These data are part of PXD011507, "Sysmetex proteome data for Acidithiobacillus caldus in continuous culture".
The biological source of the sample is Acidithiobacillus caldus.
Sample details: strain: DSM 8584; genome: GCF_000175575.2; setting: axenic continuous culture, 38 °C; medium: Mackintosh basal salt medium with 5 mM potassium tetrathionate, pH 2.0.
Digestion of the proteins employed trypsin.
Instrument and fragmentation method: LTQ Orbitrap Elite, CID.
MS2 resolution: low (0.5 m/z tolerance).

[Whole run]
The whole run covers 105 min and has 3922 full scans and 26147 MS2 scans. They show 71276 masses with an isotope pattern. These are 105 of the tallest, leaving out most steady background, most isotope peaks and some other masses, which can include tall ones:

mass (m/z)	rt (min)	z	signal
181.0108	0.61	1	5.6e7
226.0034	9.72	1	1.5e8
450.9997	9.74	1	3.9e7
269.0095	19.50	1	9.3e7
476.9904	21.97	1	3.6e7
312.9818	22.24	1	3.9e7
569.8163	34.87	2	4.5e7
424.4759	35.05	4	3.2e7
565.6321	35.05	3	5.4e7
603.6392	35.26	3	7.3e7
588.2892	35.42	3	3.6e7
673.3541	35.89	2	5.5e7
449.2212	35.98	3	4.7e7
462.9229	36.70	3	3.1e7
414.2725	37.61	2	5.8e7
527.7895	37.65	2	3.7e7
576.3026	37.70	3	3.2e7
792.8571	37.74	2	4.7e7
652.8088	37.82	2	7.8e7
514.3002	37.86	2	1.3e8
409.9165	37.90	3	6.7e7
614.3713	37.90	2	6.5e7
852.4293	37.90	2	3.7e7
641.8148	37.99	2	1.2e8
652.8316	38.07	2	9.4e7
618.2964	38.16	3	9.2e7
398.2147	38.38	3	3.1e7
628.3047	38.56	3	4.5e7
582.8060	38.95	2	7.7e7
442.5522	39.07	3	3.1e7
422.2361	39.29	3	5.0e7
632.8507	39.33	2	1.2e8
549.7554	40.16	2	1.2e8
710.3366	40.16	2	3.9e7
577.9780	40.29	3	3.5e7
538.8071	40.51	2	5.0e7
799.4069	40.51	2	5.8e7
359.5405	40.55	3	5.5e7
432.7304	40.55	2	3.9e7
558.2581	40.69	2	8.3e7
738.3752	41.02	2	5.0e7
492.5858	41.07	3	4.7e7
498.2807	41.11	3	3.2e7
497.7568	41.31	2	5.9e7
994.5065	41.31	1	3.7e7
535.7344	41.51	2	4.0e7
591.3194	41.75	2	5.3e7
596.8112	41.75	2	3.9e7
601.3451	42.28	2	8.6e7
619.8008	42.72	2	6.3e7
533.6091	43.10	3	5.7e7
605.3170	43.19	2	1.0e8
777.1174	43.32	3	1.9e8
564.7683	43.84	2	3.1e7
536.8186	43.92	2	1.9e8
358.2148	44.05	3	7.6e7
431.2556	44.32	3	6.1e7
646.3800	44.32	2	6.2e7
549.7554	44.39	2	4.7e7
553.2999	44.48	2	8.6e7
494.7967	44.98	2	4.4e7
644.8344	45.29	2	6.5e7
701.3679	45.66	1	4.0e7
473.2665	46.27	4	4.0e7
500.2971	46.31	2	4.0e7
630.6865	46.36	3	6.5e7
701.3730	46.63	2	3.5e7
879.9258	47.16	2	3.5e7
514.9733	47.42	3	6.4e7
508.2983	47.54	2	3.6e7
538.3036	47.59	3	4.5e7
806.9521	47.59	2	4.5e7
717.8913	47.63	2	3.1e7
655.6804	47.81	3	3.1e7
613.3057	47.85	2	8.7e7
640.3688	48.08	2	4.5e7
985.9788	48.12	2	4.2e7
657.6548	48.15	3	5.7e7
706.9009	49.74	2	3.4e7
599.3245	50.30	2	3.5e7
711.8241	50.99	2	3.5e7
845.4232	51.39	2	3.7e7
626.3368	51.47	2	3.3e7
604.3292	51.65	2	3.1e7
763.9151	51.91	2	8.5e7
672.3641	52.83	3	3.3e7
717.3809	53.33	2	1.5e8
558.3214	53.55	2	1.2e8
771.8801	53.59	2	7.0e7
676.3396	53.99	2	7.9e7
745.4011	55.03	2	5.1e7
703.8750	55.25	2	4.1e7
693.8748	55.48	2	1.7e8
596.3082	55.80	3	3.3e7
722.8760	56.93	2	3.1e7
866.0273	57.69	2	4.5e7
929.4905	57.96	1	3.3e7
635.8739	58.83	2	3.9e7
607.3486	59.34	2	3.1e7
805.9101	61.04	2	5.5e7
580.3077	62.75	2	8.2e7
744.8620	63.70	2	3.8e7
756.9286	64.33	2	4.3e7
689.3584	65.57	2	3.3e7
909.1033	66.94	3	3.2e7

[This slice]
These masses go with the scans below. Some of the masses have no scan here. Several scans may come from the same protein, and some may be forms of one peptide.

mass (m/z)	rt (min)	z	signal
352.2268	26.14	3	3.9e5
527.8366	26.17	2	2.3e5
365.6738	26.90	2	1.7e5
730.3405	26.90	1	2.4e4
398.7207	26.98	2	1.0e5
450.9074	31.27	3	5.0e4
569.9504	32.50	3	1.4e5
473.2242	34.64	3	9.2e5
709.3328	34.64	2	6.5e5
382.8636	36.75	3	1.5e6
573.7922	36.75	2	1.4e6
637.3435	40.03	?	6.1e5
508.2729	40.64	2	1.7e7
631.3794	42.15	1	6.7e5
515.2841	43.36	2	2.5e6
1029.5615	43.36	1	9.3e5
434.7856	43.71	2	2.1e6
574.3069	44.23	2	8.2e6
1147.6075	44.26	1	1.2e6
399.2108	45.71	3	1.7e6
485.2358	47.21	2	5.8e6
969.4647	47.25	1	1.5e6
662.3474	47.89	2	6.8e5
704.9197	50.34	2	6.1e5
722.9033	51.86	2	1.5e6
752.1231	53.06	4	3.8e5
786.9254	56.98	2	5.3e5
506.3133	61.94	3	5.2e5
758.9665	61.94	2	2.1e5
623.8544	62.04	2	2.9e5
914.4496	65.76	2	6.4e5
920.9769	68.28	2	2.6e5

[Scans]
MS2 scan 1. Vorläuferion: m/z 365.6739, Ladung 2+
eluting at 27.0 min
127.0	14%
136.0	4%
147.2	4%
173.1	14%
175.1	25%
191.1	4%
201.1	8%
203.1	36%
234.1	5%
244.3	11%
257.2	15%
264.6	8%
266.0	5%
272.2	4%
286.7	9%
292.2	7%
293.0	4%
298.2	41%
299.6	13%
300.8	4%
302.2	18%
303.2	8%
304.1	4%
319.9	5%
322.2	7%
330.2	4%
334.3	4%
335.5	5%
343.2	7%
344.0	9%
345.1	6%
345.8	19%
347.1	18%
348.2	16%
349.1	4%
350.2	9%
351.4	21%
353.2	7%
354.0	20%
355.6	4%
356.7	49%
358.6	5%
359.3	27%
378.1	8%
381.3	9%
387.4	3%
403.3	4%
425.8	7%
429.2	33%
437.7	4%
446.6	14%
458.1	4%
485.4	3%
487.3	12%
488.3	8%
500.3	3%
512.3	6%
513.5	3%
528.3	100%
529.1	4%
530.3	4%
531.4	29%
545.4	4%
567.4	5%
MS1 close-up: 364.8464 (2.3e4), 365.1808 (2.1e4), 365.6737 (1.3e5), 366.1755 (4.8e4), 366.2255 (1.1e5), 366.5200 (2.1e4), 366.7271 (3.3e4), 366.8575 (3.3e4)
Marked peaks:
175.1 a2
203.1 b2
298.2 y3
302.2 b3
356.7 precursor-18^2
429.2 y4
528.3 y5
Proposed sequence: AMVMAAH
How sure: 0.85

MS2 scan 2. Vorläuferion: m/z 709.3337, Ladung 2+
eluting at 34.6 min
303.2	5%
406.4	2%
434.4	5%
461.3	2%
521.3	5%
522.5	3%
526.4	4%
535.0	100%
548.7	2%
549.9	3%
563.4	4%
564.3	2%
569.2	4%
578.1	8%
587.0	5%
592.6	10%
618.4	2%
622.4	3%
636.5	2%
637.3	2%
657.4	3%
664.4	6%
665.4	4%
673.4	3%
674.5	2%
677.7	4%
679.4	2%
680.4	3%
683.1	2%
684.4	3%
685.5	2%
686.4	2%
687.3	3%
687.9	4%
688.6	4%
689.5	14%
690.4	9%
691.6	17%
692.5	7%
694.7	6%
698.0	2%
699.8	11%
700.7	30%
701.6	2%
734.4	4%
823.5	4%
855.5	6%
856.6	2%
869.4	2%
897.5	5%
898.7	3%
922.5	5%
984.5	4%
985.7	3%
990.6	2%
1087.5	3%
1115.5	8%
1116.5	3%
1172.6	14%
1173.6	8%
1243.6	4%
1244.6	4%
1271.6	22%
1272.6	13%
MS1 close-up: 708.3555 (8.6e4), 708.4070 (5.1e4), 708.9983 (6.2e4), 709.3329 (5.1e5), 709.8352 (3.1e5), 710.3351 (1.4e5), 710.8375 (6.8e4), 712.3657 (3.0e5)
Marked peaks:
303.2 y3
434.4 y4
521.3 y5
535.0 y10^2
563.4 b5
592.6 y11^2
684.4 y6
700.7 precursor-18^2
734.4 b7
855.5 y8
856.6 y8+i
869.4 a8
897.5 b8
984.5 b9
985.7 b9+i
1087.5 a10
1115.5 b10
1116.5 b10+i
1172.6 b11
1173.6 b11+i
1243.6 a12
1271.6 b12
1272.6 b12+i
Proposed sequence: SFDGRGNYSMGVK
How sure: 0.99

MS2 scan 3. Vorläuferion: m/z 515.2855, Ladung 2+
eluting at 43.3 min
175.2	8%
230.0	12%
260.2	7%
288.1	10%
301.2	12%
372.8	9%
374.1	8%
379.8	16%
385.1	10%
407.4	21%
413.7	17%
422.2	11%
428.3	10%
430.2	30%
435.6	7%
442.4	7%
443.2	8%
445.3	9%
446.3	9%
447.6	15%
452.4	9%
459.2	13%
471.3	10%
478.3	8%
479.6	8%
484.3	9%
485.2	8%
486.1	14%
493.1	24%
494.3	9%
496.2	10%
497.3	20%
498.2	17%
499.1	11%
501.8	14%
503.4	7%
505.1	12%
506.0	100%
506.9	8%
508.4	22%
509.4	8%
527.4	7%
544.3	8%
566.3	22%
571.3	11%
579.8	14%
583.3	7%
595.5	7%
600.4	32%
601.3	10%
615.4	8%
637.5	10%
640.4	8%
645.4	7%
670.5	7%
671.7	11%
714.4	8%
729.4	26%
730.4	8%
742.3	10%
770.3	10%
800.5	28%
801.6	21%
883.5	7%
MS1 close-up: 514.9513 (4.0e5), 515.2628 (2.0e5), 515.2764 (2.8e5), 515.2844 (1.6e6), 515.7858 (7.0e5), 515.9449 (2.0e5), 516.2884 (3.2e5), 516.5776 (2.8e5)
Marked peaks:
230.0 b2
260.2 y2
430.2 y4 or b4
459.2 a5
506.0 precursor-18^2
600.4 y6
601.3 y6+i
640.4 b7-17
729.4 y7
730.4 y7+i
770.3 b8
800.5 y8
883.5 b9
Proposed sequence: NDAEGLGLLK
How sure: 0.99

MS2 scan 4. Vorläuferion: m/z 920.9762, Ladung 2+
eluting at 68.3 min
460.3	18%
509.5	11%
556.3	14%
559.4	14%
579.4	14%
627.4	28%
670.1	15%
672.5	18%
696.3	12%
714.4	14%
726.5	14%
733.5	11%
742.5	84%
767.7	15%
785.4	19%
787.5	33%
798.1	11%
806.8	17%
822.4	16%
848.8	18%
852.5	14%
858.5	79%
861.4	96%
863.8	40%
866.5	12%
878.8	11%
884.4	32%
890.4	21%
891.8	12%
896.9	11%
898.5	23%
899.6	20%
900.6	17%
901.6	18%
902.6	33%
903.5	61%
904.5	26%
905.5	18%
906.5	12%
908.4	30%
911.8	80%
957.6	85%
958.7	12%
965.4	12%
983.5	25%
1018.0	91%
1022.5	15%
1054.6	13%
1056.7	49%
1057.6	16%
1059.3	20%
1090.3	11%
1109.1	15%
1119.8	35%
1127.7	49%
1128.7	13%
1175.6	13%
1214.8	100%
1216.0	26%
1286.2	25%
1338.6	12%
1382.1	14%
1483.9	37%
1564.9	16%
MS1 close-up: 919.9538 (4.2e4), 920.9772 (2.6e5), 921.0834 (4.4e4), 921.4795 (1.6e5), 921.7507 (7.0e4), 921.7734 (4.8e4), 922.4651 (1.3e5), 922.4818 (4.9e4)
Marked peaks:
460.3 y4
556.3 b7
559.4 y5
627.4 b8
672.5 y6
714.4 b9
742.5 y15^2
785.4 b10
787.5 y7
858.5 y8
866.5 b11-18
884.4 b11
911.8 precursor-18^2
957.6 y9
958.7 y9+i
983.5 b12
1054.6 b13
1056.7 y10
1057.6 y10+i
1127.7 y11
1128.7 y11+i
1214.8 y12
1216.0 y12+i
1483.9 y15
Proposed sequence: GAGGDPTASAVVADLVDVAR
How sure: 0.99

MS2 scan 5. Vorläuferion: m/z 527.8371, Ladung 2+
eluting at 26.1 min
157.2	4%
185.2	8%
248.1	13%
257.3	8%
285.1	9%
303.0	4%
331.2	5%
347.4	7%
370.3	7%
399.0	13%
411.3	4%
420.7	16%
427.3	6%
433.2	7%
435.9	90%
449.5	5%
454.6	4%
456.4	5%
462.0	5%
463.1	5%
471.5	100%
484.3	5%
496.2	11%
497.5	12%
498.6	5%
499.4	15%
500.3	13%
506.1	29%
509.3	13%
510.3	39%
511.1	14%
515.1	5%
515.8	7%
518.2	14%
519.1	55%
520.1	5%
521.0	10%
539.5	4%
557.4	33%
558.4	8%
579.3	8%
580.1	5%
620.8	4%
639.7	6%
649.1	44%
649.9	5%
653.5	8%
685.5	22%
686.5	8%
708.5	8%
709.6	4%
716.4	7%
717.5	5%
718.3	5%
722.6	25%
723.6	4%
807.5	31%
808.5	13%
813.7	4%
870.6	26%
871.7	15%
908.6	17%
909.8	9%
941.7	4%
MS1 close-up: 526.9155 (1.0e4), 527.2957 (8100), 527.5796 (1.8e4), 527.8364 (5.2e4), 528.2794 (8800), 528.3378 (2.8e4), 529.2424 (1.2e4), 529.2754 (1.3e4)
Marked peaks:
157.2 a2
185.2 b2
248.1 y2
370.3 b4
435.9 y8^2
471.5 y9^2
519.1 precursor-18^2
539.5 y5-18
557.4 y5
558.4 y5+i
685.5 y6
686.5 y6+i
708.5 b7
709.6 b7+i
807.5 b8
808.5 b8+i
870.6 y8
871.7 y8+i
908.6 b9
909.8 b9+i
941.7 y9
Proposed sequence: IAGQKPIVTK
How sure: 0.99

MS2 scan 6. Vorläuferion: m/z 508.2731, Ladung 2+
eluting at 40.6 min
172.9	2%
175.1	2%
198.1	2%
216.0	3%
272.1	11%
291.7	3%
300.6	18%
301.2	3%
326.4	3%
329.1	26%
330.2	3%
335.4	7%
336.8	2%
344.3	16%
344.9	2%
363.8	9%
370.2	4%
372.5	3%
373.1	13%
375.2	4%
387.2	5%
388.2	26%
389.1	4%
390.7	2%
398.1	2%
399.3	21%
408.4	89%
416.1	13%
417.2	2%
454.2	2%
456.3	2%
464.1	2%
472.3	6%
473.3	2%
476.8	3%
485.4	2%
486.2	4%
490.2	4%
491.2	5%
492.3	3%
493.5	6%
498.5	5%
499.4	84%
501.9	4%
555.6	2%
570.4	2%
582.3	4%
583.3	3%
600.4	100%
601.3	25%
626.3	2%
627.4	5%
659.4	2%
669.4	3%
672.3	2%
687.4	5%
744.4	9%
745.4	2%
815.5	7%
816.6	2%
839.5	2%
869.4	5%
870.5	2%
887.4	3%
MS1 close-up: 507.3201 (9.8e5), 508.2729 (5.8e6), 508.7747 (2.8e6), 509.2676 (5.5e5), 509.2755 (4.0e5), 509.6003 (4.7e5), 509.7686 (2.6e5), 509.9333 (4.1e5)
Marked peaks: none
Proposed sequence: no reliable match

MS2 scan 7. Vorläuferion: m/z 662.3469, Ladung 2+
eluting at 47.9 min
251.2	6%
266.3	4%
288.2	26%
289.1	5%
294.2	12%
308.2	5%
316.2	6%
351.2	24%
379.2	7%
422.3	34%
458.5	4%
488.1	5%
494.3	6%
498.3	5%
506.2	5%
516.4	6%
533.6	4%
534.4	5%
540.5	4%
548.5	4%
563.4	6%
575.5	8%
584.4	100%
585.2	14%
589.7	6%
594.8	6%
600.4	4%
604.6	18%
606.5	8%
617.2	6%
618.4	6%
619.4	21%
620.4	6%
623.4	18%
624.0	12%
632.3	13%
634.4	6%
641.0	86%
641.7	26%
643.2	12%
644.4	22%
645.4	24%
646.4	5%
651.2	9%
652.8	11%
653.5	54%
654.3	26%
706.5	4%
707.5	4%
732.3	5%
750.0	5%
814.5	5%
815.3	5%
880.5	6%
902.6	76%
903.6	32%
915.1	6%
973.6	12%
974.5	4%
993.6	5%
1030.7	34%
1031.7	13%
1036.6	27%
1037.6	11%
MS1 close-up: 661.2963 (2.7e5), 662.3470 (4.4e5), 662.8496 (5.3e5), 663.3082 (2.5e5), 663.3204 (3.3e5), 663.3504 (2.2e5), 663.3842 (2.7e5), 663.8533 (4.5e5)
Marked peaks:
266.3 a2
288.2 y2
294.2 b2
351.2 b3
422.3 b4
584.4 y11^2
600.4 b6-18
618.4 b6
653.5 precursor-18^2
706.5 y6
902.6 y8
903.6 y8+i
973.6 y9
974.5 y9+i
1030.7 y10
1031.7 y10+i
1036.6 b10
1037.6 b10+i
Proposed sequence: [Carbamyl]-LHGAPVMATDLR
How sure: 0.85

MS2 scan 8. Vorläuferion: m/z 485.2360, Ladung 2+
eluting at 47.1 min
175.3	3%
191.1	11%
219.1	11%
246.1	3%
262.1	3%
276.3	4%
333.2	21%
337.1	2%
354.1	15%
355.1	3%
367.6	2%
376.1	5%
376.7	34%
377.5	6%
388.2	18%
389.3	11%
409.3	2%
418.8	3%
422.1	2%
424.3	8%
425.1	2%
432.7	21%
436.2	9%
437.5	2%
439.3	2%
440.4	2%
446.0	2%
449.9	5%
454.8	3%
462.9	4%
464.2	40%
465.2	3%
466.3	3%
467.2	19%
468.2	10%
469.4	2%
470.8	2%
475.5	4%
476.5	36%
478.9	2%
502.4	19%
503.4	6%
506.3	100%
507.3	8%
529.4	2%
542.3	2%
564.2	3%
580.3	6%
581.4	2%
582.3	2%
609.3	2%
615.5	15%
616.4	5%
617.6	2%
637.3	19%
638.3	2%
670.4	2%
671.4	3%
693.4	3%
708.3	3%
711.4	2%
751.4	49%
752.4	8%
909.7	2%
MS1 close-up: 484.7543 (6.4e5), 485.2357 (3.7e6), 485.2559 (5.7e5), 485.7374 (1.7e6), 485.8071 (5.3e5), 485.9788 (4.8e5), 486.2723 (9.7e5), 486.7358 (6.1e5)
Marked peaks:
191.1 a2
219.1 b2
262.1 y2
333.2 b3
409.3 y3
432.7 b7^2
436.2 a4
449.9 y7^2
464.2 b4
465.2 b4+i
476.5 precursor-18^2
506.3 y4
507.3 y4+i
637.3 y5
638.3 y5+i
708.3 b6
751.4 y6
752.4 y6+i
Proposed sequence: AFNMPFRS
How sure: 0.99

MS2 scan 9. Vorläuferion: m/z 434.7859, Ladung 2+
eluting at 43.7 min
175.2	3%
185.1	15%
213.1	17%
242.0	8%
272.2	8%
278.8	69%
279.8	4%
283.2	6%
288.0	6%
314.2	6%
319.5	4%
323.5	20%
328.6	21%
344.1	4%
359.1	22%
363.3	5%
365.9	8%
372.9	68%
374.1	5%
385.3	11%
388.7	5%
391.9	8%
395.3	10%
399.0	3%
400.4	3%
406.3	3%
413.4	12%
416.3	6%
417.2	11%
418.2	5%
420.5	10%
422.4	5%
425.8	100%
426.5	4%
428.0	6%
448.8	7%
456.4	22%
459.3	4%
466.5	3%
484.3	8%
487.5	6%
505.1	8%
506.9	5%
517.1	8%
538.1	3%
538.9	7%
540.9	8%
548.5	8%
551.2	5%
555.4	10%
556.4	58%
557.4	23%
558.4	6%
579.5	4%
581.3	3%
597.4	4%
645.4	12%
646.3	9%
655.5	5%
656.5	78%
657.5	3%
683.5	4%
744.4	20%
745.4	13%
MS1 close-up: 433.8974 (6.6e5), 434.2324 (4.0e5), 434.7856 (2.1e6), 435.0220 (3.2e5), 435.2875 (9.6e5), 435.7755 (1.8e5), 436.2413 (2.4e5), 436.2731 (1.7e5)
Marked peaks:
175.2 y1
185.1 a2
213.1 b2
272.2 y2
314.2 b3
385.3 y3
395.3 b4-18
413.4 b4
425.8 precursor-18^2
456.4 y4
484.3 b5
555.4 y5
579.5 b6-18
597.4 b6
656.5 y6
657.5 y6+i
Proposed sequence: LVTVAIPR
How sure: 0.99

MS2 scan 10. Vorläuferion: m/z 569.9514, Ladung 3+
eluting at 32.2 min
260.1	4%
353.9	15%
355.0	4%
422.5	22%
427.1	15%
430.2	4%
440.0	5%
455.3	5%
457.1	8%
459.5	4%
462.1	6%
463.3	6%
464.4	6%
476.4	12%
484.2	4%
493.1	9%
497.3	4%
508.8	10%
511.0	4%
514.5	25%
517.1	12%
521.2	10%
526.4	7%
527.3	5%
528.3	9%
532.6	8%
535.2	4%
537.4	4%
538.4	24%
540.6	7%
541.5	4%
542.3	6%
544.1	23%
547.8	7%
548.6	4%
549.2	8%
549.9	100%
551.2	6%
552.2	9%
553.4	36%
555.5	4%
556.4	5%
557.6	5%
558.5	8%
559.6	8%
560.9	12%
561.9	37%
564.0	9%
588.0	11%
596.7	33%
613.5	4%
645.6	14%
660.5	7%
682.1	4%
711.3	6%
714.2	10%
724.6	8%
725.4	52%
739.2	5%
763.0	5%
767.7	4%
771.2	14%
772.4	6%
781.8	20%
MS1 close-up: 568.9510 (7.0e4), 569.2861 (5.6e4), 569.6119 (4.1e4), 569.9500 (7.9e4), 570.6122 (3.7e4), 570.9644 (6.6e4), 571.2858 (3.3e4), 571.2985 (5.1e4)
Marked peaks: none
Proposed sequence: no confident match

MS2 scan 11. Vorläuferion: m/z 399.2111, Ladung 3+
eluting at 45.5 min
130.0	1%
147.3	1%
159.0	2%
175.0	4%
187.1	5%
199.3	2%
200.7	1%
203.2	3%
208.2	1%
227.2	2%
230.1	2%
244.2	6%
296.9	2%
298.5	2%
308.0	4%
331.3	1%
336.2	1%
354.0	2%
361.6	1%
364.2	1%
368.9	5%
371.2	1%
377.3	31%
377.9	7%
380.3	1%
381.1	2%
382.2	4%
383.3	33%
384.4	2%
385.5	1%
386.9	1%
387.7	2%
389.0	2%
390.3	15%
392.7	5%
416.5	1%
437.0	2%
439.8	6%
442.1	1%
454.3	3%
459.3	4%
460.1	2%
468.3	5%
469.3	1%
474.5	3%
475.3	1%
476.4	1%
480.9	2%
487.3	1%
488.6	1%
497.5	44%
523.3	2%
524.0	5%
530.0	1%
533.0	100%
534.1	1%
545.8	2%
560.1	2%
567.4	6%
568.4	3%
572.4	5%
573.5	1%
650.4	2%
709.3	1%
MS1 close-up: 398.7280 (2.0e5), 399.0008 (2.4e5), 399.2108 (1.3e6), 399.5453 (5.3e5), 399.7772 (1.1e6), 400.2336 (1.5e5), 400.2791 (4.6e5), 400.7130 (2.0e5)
Marked peaks:
175.0 a2
203.2 b2
390.3 b7^2
439.8 y7^2
497.5 y8^2
533.0 y9^2
Proposed sequence: MADYLDALRK
How sure: 0.99

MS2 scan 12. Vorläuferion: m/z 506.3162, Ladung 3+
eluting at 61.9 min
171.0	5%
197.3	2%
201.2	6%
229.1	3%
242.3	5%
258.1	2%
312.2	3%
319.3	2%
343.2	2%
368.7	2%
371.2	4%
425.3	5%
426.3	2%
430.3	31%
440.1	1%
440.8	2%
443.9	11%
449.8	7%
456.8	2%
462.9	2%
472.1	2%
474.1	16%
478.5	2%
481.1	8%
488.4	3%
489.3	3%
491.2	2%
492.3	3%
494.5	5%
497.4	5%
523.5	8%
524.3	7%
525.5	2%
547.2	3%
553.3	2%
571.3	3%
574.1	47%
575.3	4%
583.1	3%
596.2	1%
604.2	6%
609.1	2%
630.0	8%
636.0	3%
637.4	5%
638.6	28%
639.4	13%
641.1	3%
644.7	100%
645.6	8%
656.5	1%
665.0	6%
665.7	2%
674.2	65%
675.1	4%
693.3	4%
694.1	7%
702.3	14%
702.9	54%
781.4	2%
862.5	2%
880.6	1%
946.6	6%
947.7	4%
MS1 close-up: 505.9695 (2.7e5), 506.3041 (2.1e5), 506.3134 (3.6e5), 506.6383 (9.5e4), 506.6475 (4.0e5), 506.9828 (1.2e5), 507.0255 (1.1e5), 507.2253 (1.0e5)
Marked peaks:
171.0 b2
242.3 b3
312.2 y2
343.2 a4
371.2 b4
443.9 y12-18^3 or y12-17^3
474.1 y8^2
497.4 b10^2
523.5 y9^2
571.3 b6
574.1 y10^2
637.4 y5
638.6 y11^2
674.2 y12^2
702.9 y13^2
781.4 b8
946.6 y8
947.7 y8+i
Proposed sequence: LGAETVPIVLVLHR
How sure: 0.99

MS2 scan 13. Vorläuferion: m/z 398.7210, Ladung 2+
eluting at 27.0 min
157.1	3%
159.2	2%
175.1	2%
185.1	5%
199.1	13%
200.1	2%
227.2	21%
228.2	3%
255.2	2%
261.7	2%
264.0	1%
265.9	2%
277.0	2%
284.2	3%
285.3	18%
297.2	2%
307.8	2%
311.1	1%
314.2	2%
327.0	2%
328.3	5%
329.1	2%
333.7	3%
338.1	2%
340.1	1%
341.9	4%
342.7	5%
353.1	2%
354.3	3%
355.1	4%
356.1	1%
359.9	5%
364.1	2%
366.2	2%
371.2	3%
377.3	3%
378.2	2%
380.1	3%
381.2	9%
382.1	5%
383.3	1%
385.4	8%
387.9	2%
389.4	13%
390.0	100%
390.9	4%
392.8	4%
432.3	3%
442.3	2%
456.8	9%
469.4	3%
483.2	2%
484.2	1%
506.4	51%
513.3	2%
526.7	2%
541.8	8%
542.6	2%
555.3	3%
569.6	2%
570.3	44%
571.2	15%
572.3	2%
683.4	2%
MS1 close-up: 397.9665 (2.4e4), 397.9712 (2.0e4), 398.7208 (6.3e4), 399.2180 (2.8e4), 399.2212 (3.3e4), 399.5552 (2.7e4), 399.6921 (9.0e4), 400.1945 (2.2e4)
Marked peaks:
199.1 a2
227.2 b2 or y2
284.2 y3
314.2 b3
355.1 y4
371.2 b4
390.0 precursor-18^2
442.3 b5
483.2 y6
570.3 y7
571.2 y7+i
Proposed sequence: LLSGAAGHA
How sure: 0.99

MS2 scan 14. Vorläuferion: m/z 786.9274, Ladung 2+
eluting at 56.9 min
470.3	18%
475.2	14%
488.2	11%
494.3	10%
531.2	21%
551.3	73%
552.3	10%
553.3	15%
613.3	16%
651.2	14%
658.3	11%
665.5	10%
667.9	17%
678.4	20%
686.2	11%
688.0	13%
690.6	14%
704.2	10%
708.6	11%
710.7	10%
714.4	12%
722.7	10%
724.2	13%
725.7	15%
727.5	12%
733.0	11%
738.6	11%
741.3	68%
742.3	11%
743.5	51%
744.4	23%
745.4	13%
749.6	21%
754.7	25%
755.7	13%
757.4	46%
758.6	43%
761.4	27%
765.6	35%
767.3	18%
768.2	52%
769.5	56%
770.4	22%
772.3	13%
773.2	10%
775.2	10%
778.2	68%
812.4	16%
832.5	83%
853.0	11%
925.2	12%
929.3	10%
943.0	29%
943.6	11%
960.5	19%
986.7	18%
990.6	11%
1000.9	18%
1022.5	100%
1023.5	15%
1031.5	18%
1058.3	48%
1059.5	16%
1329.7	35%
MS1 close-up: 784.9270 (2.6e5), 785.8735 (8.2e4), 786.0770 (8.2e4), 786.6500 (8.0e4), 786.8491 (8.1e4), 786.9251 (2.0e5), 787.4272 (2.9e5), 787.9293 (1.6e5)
Marked peaks:
551.3 y6
552.3 y6+i
613.3 b6
724.2 b7-17
741.3 b7
742.3 b7+i
761.4 y8
778.2 precursor-18^2
812.4 b8
832.5 y9
960.5 y10
1022.5 b10
1023.5 b10+i
1059.5 y11
1329.7 b13
Proposed sequence: AQNAEVQAPIPPIPAG
How sure: 0.90

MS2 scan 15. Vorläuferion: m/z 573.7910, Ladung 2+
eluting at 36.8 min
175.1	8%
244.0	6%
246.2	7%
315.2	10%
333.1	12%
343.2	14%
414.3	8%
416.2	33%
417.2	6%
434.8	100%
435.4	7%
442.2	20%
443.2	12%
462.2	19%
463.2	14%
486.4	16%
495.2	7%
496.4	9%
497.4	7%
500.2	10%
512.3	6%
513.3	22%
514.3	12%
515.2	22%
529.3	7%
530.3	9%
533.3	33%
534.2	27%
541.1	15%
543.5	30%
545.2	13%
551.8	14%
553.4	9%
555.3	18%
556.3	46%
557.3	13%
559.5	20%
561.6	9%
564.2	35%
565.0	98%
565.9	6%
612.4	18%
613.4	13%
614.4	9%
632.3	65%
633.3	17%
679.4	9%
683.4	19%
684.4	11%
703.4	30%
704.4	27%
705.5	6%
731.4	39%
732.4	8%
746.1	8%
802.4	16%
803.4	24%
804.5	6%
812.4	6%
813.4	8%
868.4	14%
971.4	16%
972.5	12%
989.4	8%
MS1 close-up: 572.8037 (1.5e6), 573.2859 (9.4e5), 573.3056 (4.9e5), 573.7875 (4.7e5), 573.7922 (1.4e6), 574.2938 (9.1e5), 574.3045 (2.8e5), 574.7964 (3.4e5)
Marked peaks:
175.1 y1
416.2 b3 or y3
434.8 y7^2
500.2 y8^2
515.2 b4
545.2 y4
565.0 precursor-18^2
632.3 y5
633.3 y5+i
731.4 y6
732.4 y6+i
868.4 y7
Proposed sequence: FMHVSELQR
How sure: 0.99

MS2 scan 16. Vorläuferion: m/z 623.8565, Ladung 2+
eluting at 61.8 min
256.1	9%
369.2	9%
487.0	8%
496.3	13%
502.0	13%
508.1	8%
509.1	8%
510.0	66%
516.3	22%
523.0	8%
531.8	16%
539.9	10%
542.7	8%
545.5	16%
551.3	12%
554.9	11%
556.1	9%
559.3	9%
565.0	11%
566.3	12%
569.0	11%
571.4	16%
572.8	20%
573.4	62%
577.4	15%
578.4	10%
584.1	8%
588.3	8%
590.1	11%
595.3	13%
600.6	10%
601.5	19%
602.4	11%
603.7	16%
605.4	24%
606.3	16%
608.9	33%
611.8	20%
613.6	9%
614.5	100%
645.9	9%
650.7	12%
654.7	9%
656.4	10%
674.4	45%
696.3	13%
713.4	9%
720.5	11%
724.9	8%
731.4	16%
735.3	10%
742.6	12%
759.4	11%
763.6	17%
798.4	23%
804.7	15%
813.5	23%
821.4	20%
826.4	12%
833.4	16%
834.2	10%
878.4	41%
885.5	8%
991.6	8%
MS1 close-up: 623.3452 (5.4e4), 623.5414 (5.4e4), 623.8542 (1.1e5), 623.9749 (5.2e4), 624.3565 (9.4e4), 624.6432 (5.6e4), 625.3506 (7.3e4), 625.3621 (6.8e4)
Marked peaks:
256.1 b3
369.2 b4
496.3 y9^2
516.3 y4
531.8 y10^2
573.4 b6 or y5
588.3 y11^2
614.5 precursor-18^2
656.4 b7-18 or y6-18
674.4 y6
713.4 b8-18
731.4 b8
821.4 y7
878.4 y8
991.6 y9
Proposed sequence: AIALGFTGPMLR
How sure: 0.99

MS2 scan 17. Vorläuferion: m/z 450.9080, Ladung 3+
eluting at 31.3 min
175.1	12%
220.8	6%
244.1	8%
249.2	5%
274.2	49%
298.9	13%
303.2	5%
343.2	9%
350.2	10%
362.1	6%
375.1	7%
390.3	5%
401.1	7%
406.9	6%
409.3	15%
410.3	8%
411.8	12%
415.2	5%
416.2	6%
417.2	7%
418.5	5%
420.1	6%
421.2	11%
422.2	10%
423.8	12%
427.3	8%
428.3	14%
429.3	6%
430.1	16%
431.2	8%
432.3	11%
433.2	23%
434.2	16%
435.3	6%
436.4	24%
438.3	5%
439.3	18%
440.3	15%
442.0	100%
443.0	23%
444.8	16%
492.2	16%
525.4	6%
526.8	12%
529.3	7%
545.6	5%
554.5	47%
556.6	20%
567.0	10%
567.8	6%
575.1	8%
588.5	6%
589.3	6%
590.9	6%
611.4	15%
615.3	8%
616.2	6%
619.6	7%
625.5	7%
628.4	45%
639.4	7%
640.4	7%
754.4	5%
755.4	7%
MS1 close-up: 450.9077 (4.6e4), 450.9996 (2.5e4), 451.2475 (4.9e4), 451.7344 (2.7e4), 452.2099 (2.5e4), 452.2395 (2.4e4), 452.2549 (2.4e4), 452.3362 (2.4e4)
Marked peaks:
175.1 y1
298.9 y5^2
303.2 y2
375.1 b3
406.9 b8^2
567.0 y10^2
640.4 y11^2
755.4 b7
Proposed sequence: AFRPPGEGVHQR
How sure: 0.90

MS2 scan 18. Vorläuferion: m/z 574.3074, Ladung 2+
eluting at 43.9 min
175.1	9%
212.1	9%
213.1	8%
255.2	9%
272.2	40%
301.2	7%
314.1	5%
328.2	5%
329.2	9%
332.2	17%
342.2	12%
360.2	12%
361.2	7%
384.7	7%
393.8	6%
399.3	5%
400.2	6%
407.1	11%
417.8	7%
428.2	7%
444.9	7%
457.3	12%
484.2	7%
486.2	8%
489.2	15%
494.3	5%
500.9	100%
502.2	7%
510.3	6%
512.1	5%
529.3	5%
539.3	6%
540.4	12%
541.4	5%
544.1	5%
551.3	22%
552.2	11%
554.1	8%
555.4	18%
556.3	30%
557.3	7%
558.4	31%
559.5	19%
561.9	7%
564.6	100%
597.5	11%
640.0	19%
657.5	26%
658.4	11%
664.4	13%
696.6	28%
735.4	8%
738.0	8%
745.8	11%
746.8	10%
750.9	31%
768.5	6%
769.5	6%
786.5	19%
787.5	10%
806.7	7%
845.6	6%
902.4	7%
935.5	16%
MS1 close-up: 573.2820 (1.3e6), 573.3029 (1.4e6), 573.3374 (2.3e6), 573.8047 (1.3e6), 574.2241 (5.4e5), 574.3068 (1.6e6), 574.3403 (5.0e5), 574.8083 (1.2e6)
Marked peaks:
342.2 b3
484.2 b5
494.3 y4
551.3 y5
597.5 b6
664.4 y6
735.4 y7
769.5 b8
935.5 y9
Proposed sequence: VLEAALGDMTK
How sure: 0.90

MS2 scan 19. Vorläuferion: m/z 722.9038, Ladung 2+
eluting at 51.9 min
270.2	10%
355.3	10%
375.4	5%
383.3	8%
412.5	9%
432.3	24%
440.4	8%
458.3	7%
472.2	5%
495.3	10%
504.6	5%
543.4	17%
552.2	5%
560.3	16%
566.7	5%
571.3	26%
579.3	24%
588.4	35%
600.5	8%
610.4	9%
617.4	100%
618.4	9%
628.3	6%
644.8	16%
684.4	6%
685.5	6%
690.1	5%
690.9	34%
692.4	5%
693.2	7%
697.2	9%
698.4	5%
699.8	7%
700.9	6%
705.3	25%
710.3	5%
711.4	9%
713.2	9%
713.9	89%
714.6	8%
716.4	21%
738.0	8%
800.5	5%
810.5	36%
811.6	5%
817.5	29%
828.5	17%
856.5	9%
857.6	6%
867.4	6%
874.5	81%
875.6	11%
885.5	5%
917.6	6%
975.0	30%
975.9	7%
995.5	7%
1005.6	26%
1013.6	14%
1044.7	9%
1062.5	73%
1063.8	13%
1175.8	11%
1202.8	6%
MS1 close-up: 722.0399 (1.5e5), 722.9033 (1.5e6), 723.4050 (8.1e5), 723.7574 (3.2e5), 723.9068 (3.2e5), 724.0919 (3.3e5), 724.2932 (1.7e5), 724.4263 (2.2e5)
Marked peaks:
270.2 b3
355.3 a4
383.3 b4
432.3 y4
440.4 b5
543.4 a6
560.3 y5
571.3 b6
588.4 y12^2
610.4 b7-18
617.4 y6
618.4 y6+i
628.3 b7
644.8 y13^2
698.4 y7-18
711.4 b8-18
713.9 precursor-18^2
716.4 y7
810.5 b9-18
811.6 b9-18+i
817.5 y8
828.5 b9
856.5 y9-18
867.4 b10-18
874.5 y9
875.6 y9+i
885.5 b10
995.5 b11-18
1005.6 y10
1013.6 b11
1062.5 y11
Proposed sequence: VGILGMGTVGQGTVR
How sure: 0.99

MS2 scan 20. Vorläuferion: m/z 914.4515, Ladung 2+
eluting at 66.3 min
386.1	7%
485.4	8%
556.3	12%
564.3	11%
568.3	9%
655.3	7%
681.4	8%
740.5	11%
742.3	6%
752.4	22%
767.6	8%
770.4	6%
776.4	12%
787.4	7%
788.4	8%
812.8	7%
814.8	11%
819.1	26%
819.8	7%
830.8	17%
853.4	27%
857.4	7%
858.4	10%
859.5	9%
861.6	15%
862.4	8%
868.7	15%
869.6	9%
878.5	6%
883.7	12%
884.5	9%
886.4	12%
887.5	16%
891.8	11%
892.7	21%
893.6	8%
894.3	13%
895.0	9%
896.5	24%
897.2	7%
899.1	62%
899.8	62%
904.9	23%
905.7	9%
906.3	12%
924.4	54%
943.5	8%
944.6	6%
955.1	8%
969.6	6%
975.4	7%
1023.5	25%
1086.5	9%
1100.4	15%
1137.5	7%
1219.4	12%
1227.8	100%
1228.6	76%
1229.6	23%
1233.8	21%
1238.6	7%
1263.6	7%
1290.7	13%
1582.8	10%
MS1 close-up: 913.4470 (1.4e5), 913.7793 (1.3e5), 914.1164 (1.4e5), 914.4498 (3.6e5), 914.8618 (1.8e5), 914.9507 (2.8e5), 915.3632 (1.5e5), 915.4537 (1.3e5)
Marked peaks:
564.3 y4
752.4 y6
776.4 y14^2
787.4 b7-18
788.4 b7-17
853.4 y7
886.4 b8-18
887.5 b8-17
905.7 precursor-18^2
924.4 y8
975.4 b9
1023.5 y9
1233.8 y11
1290.7 y12
Proposed sequence: EFFNGPIVATGMFQNR
How sure: 0.99

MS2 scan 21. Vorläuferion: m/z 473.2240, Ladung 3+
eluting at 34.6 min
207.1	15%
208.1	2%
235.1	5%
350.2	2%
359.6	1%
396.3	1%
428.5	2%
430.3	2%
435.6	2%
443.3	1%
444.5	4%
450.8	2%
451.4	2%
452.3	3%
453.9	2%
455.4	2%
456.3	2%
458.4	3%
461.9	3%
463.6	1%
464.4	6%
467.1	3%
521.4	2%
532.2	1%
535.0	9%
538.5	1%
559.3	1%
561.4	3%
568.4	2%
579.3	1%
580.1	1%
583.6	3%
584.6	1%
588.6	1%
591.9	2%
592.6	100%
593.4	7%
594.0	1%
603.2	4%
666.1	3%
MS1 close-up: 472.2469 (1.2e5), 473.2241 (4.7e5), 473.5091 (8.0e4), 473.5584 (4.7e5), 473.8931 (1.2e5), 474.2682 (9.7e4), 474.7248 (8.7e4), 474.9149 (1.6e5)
Marked peaks:
207.1 a2
235.1 b2
535.0 y10^2
592.6 y11^2
Proposed sequence: SFDGRGNYSMGVK
How sure: 0.90

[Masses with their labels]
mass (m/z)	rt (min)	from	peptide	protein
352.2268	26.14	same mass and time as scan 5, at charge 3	IAGQKPIVTK	rplE
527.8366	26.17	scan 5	IAGQKPIVTK	rplE
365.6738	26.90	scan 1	AMVMAAH	Lipoprotein (A0A1E7YLW2)
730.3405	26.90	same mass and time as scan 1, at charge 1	AMVMAAH	Lipoprotein (A0A1E7YLW2)
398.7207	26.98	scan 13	LLSGAAGHA	UPF0301 protein BAE27_09810 (A0A1E7YSU7)
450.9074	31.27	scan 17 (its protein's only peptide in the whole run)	AFRPPGEGVHQR	Putative phosphoenolpyruvate synthase regulatory protein (A0A1E7YTS3) (rests on one peptide)
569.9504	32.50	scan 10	unknown	-
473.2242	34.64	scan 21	SFDGRGNYSMGVK	rplE
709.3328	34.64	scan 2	SFDGRGNYSMGVK	rplE
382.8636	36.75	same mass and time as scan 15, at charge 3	FMHVSELQR	murA
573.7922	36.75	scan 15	FMHVSELQR	murA
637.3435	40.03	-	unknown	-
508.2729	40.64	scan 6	unknown	-
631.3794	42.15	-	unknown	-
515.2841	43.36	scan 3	NDAEGLGLLK	rplE
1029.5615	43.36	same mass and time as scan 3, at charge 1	NDAEGLGLLK	rplE
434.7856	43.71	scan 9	LVTVAIPR	rplE
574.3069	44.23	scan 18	VLEAALGDMTK	rplE
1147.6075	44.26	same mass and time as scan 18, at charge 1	VLEAALGDMTK	rplE
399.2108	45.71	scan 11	MADYLDALRK	aroC
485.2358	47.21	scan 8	AFNMPFRS	rplE
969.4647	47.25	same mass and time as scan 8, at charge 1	AFNMPFRS	rplE
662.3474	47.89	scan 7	[Carbamyl]-LHGAPVMATDLR	murA
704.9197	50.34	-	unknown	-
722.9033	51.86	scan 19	VGILGMGTVGQGTVR	Homoserine dehydrogenase (A0A1E7YTR0)
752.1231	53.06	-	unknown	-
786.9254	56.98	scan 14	AQNAEVQAPIPPIPAG	aroC
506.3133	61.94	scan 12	LGAETVPIVLVLHR	Homoserine dehydrogenase (A0A1E7YTR0)
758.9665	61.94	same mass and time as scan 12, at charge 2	LGAETVPIVLVLHR	Homoserine dehydrogenase (A0A1E7YTR0)
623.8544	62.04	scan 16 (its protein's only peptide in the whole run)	AIALGFTGPMLR	nuoD (rests on one peptide)
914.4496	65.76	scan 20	EFFNGPIVATGMFQNR	Lipoprotein (A0A1E7YLW2)
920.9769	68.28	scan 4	GAGGDPTASAVVADLVDVAR	Homoserine dehydrogenase (A0A1E7YTR0)

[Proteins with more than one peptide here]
- Scans 1 and 20: 2 peptides of Lipoprotein (BAE27_08870, A0A1E7YLW2). These scans cover residues 38-53 and 191-197 of its 197 residues.
- Scans 2, 3, 5, 8, 9, 18 and 21: 6 peptides of Large ribosomal subunit protein uL5 (rplE, A0A1E7YQZ6). These scans cover residues 50-70, 104-111, 122-134 and 163-180 of its 180 residues.
- Scans 4, 12 and 19: 3 peptides of Homoserine dehydrogenase (BAE30_11225, A0A1E7YTR0). These scans cover residues 10-24, 303-322 and 393-406 of its 441 residues.
- Scans 7 and 15: 2 peptides of UDP-N-acetylglucosamine 1-carboxyvinyltransferase (murA, A0A1E7YMI6). These scans cover residues 332-340 and 360-371 of its 423 residues.
- Scans 11 and 14: 2 peptides of Chorismate synthase (aroC, A0A1E7Z0K5). These scans cover residues 189-198 and 349-364 of its 364 residues.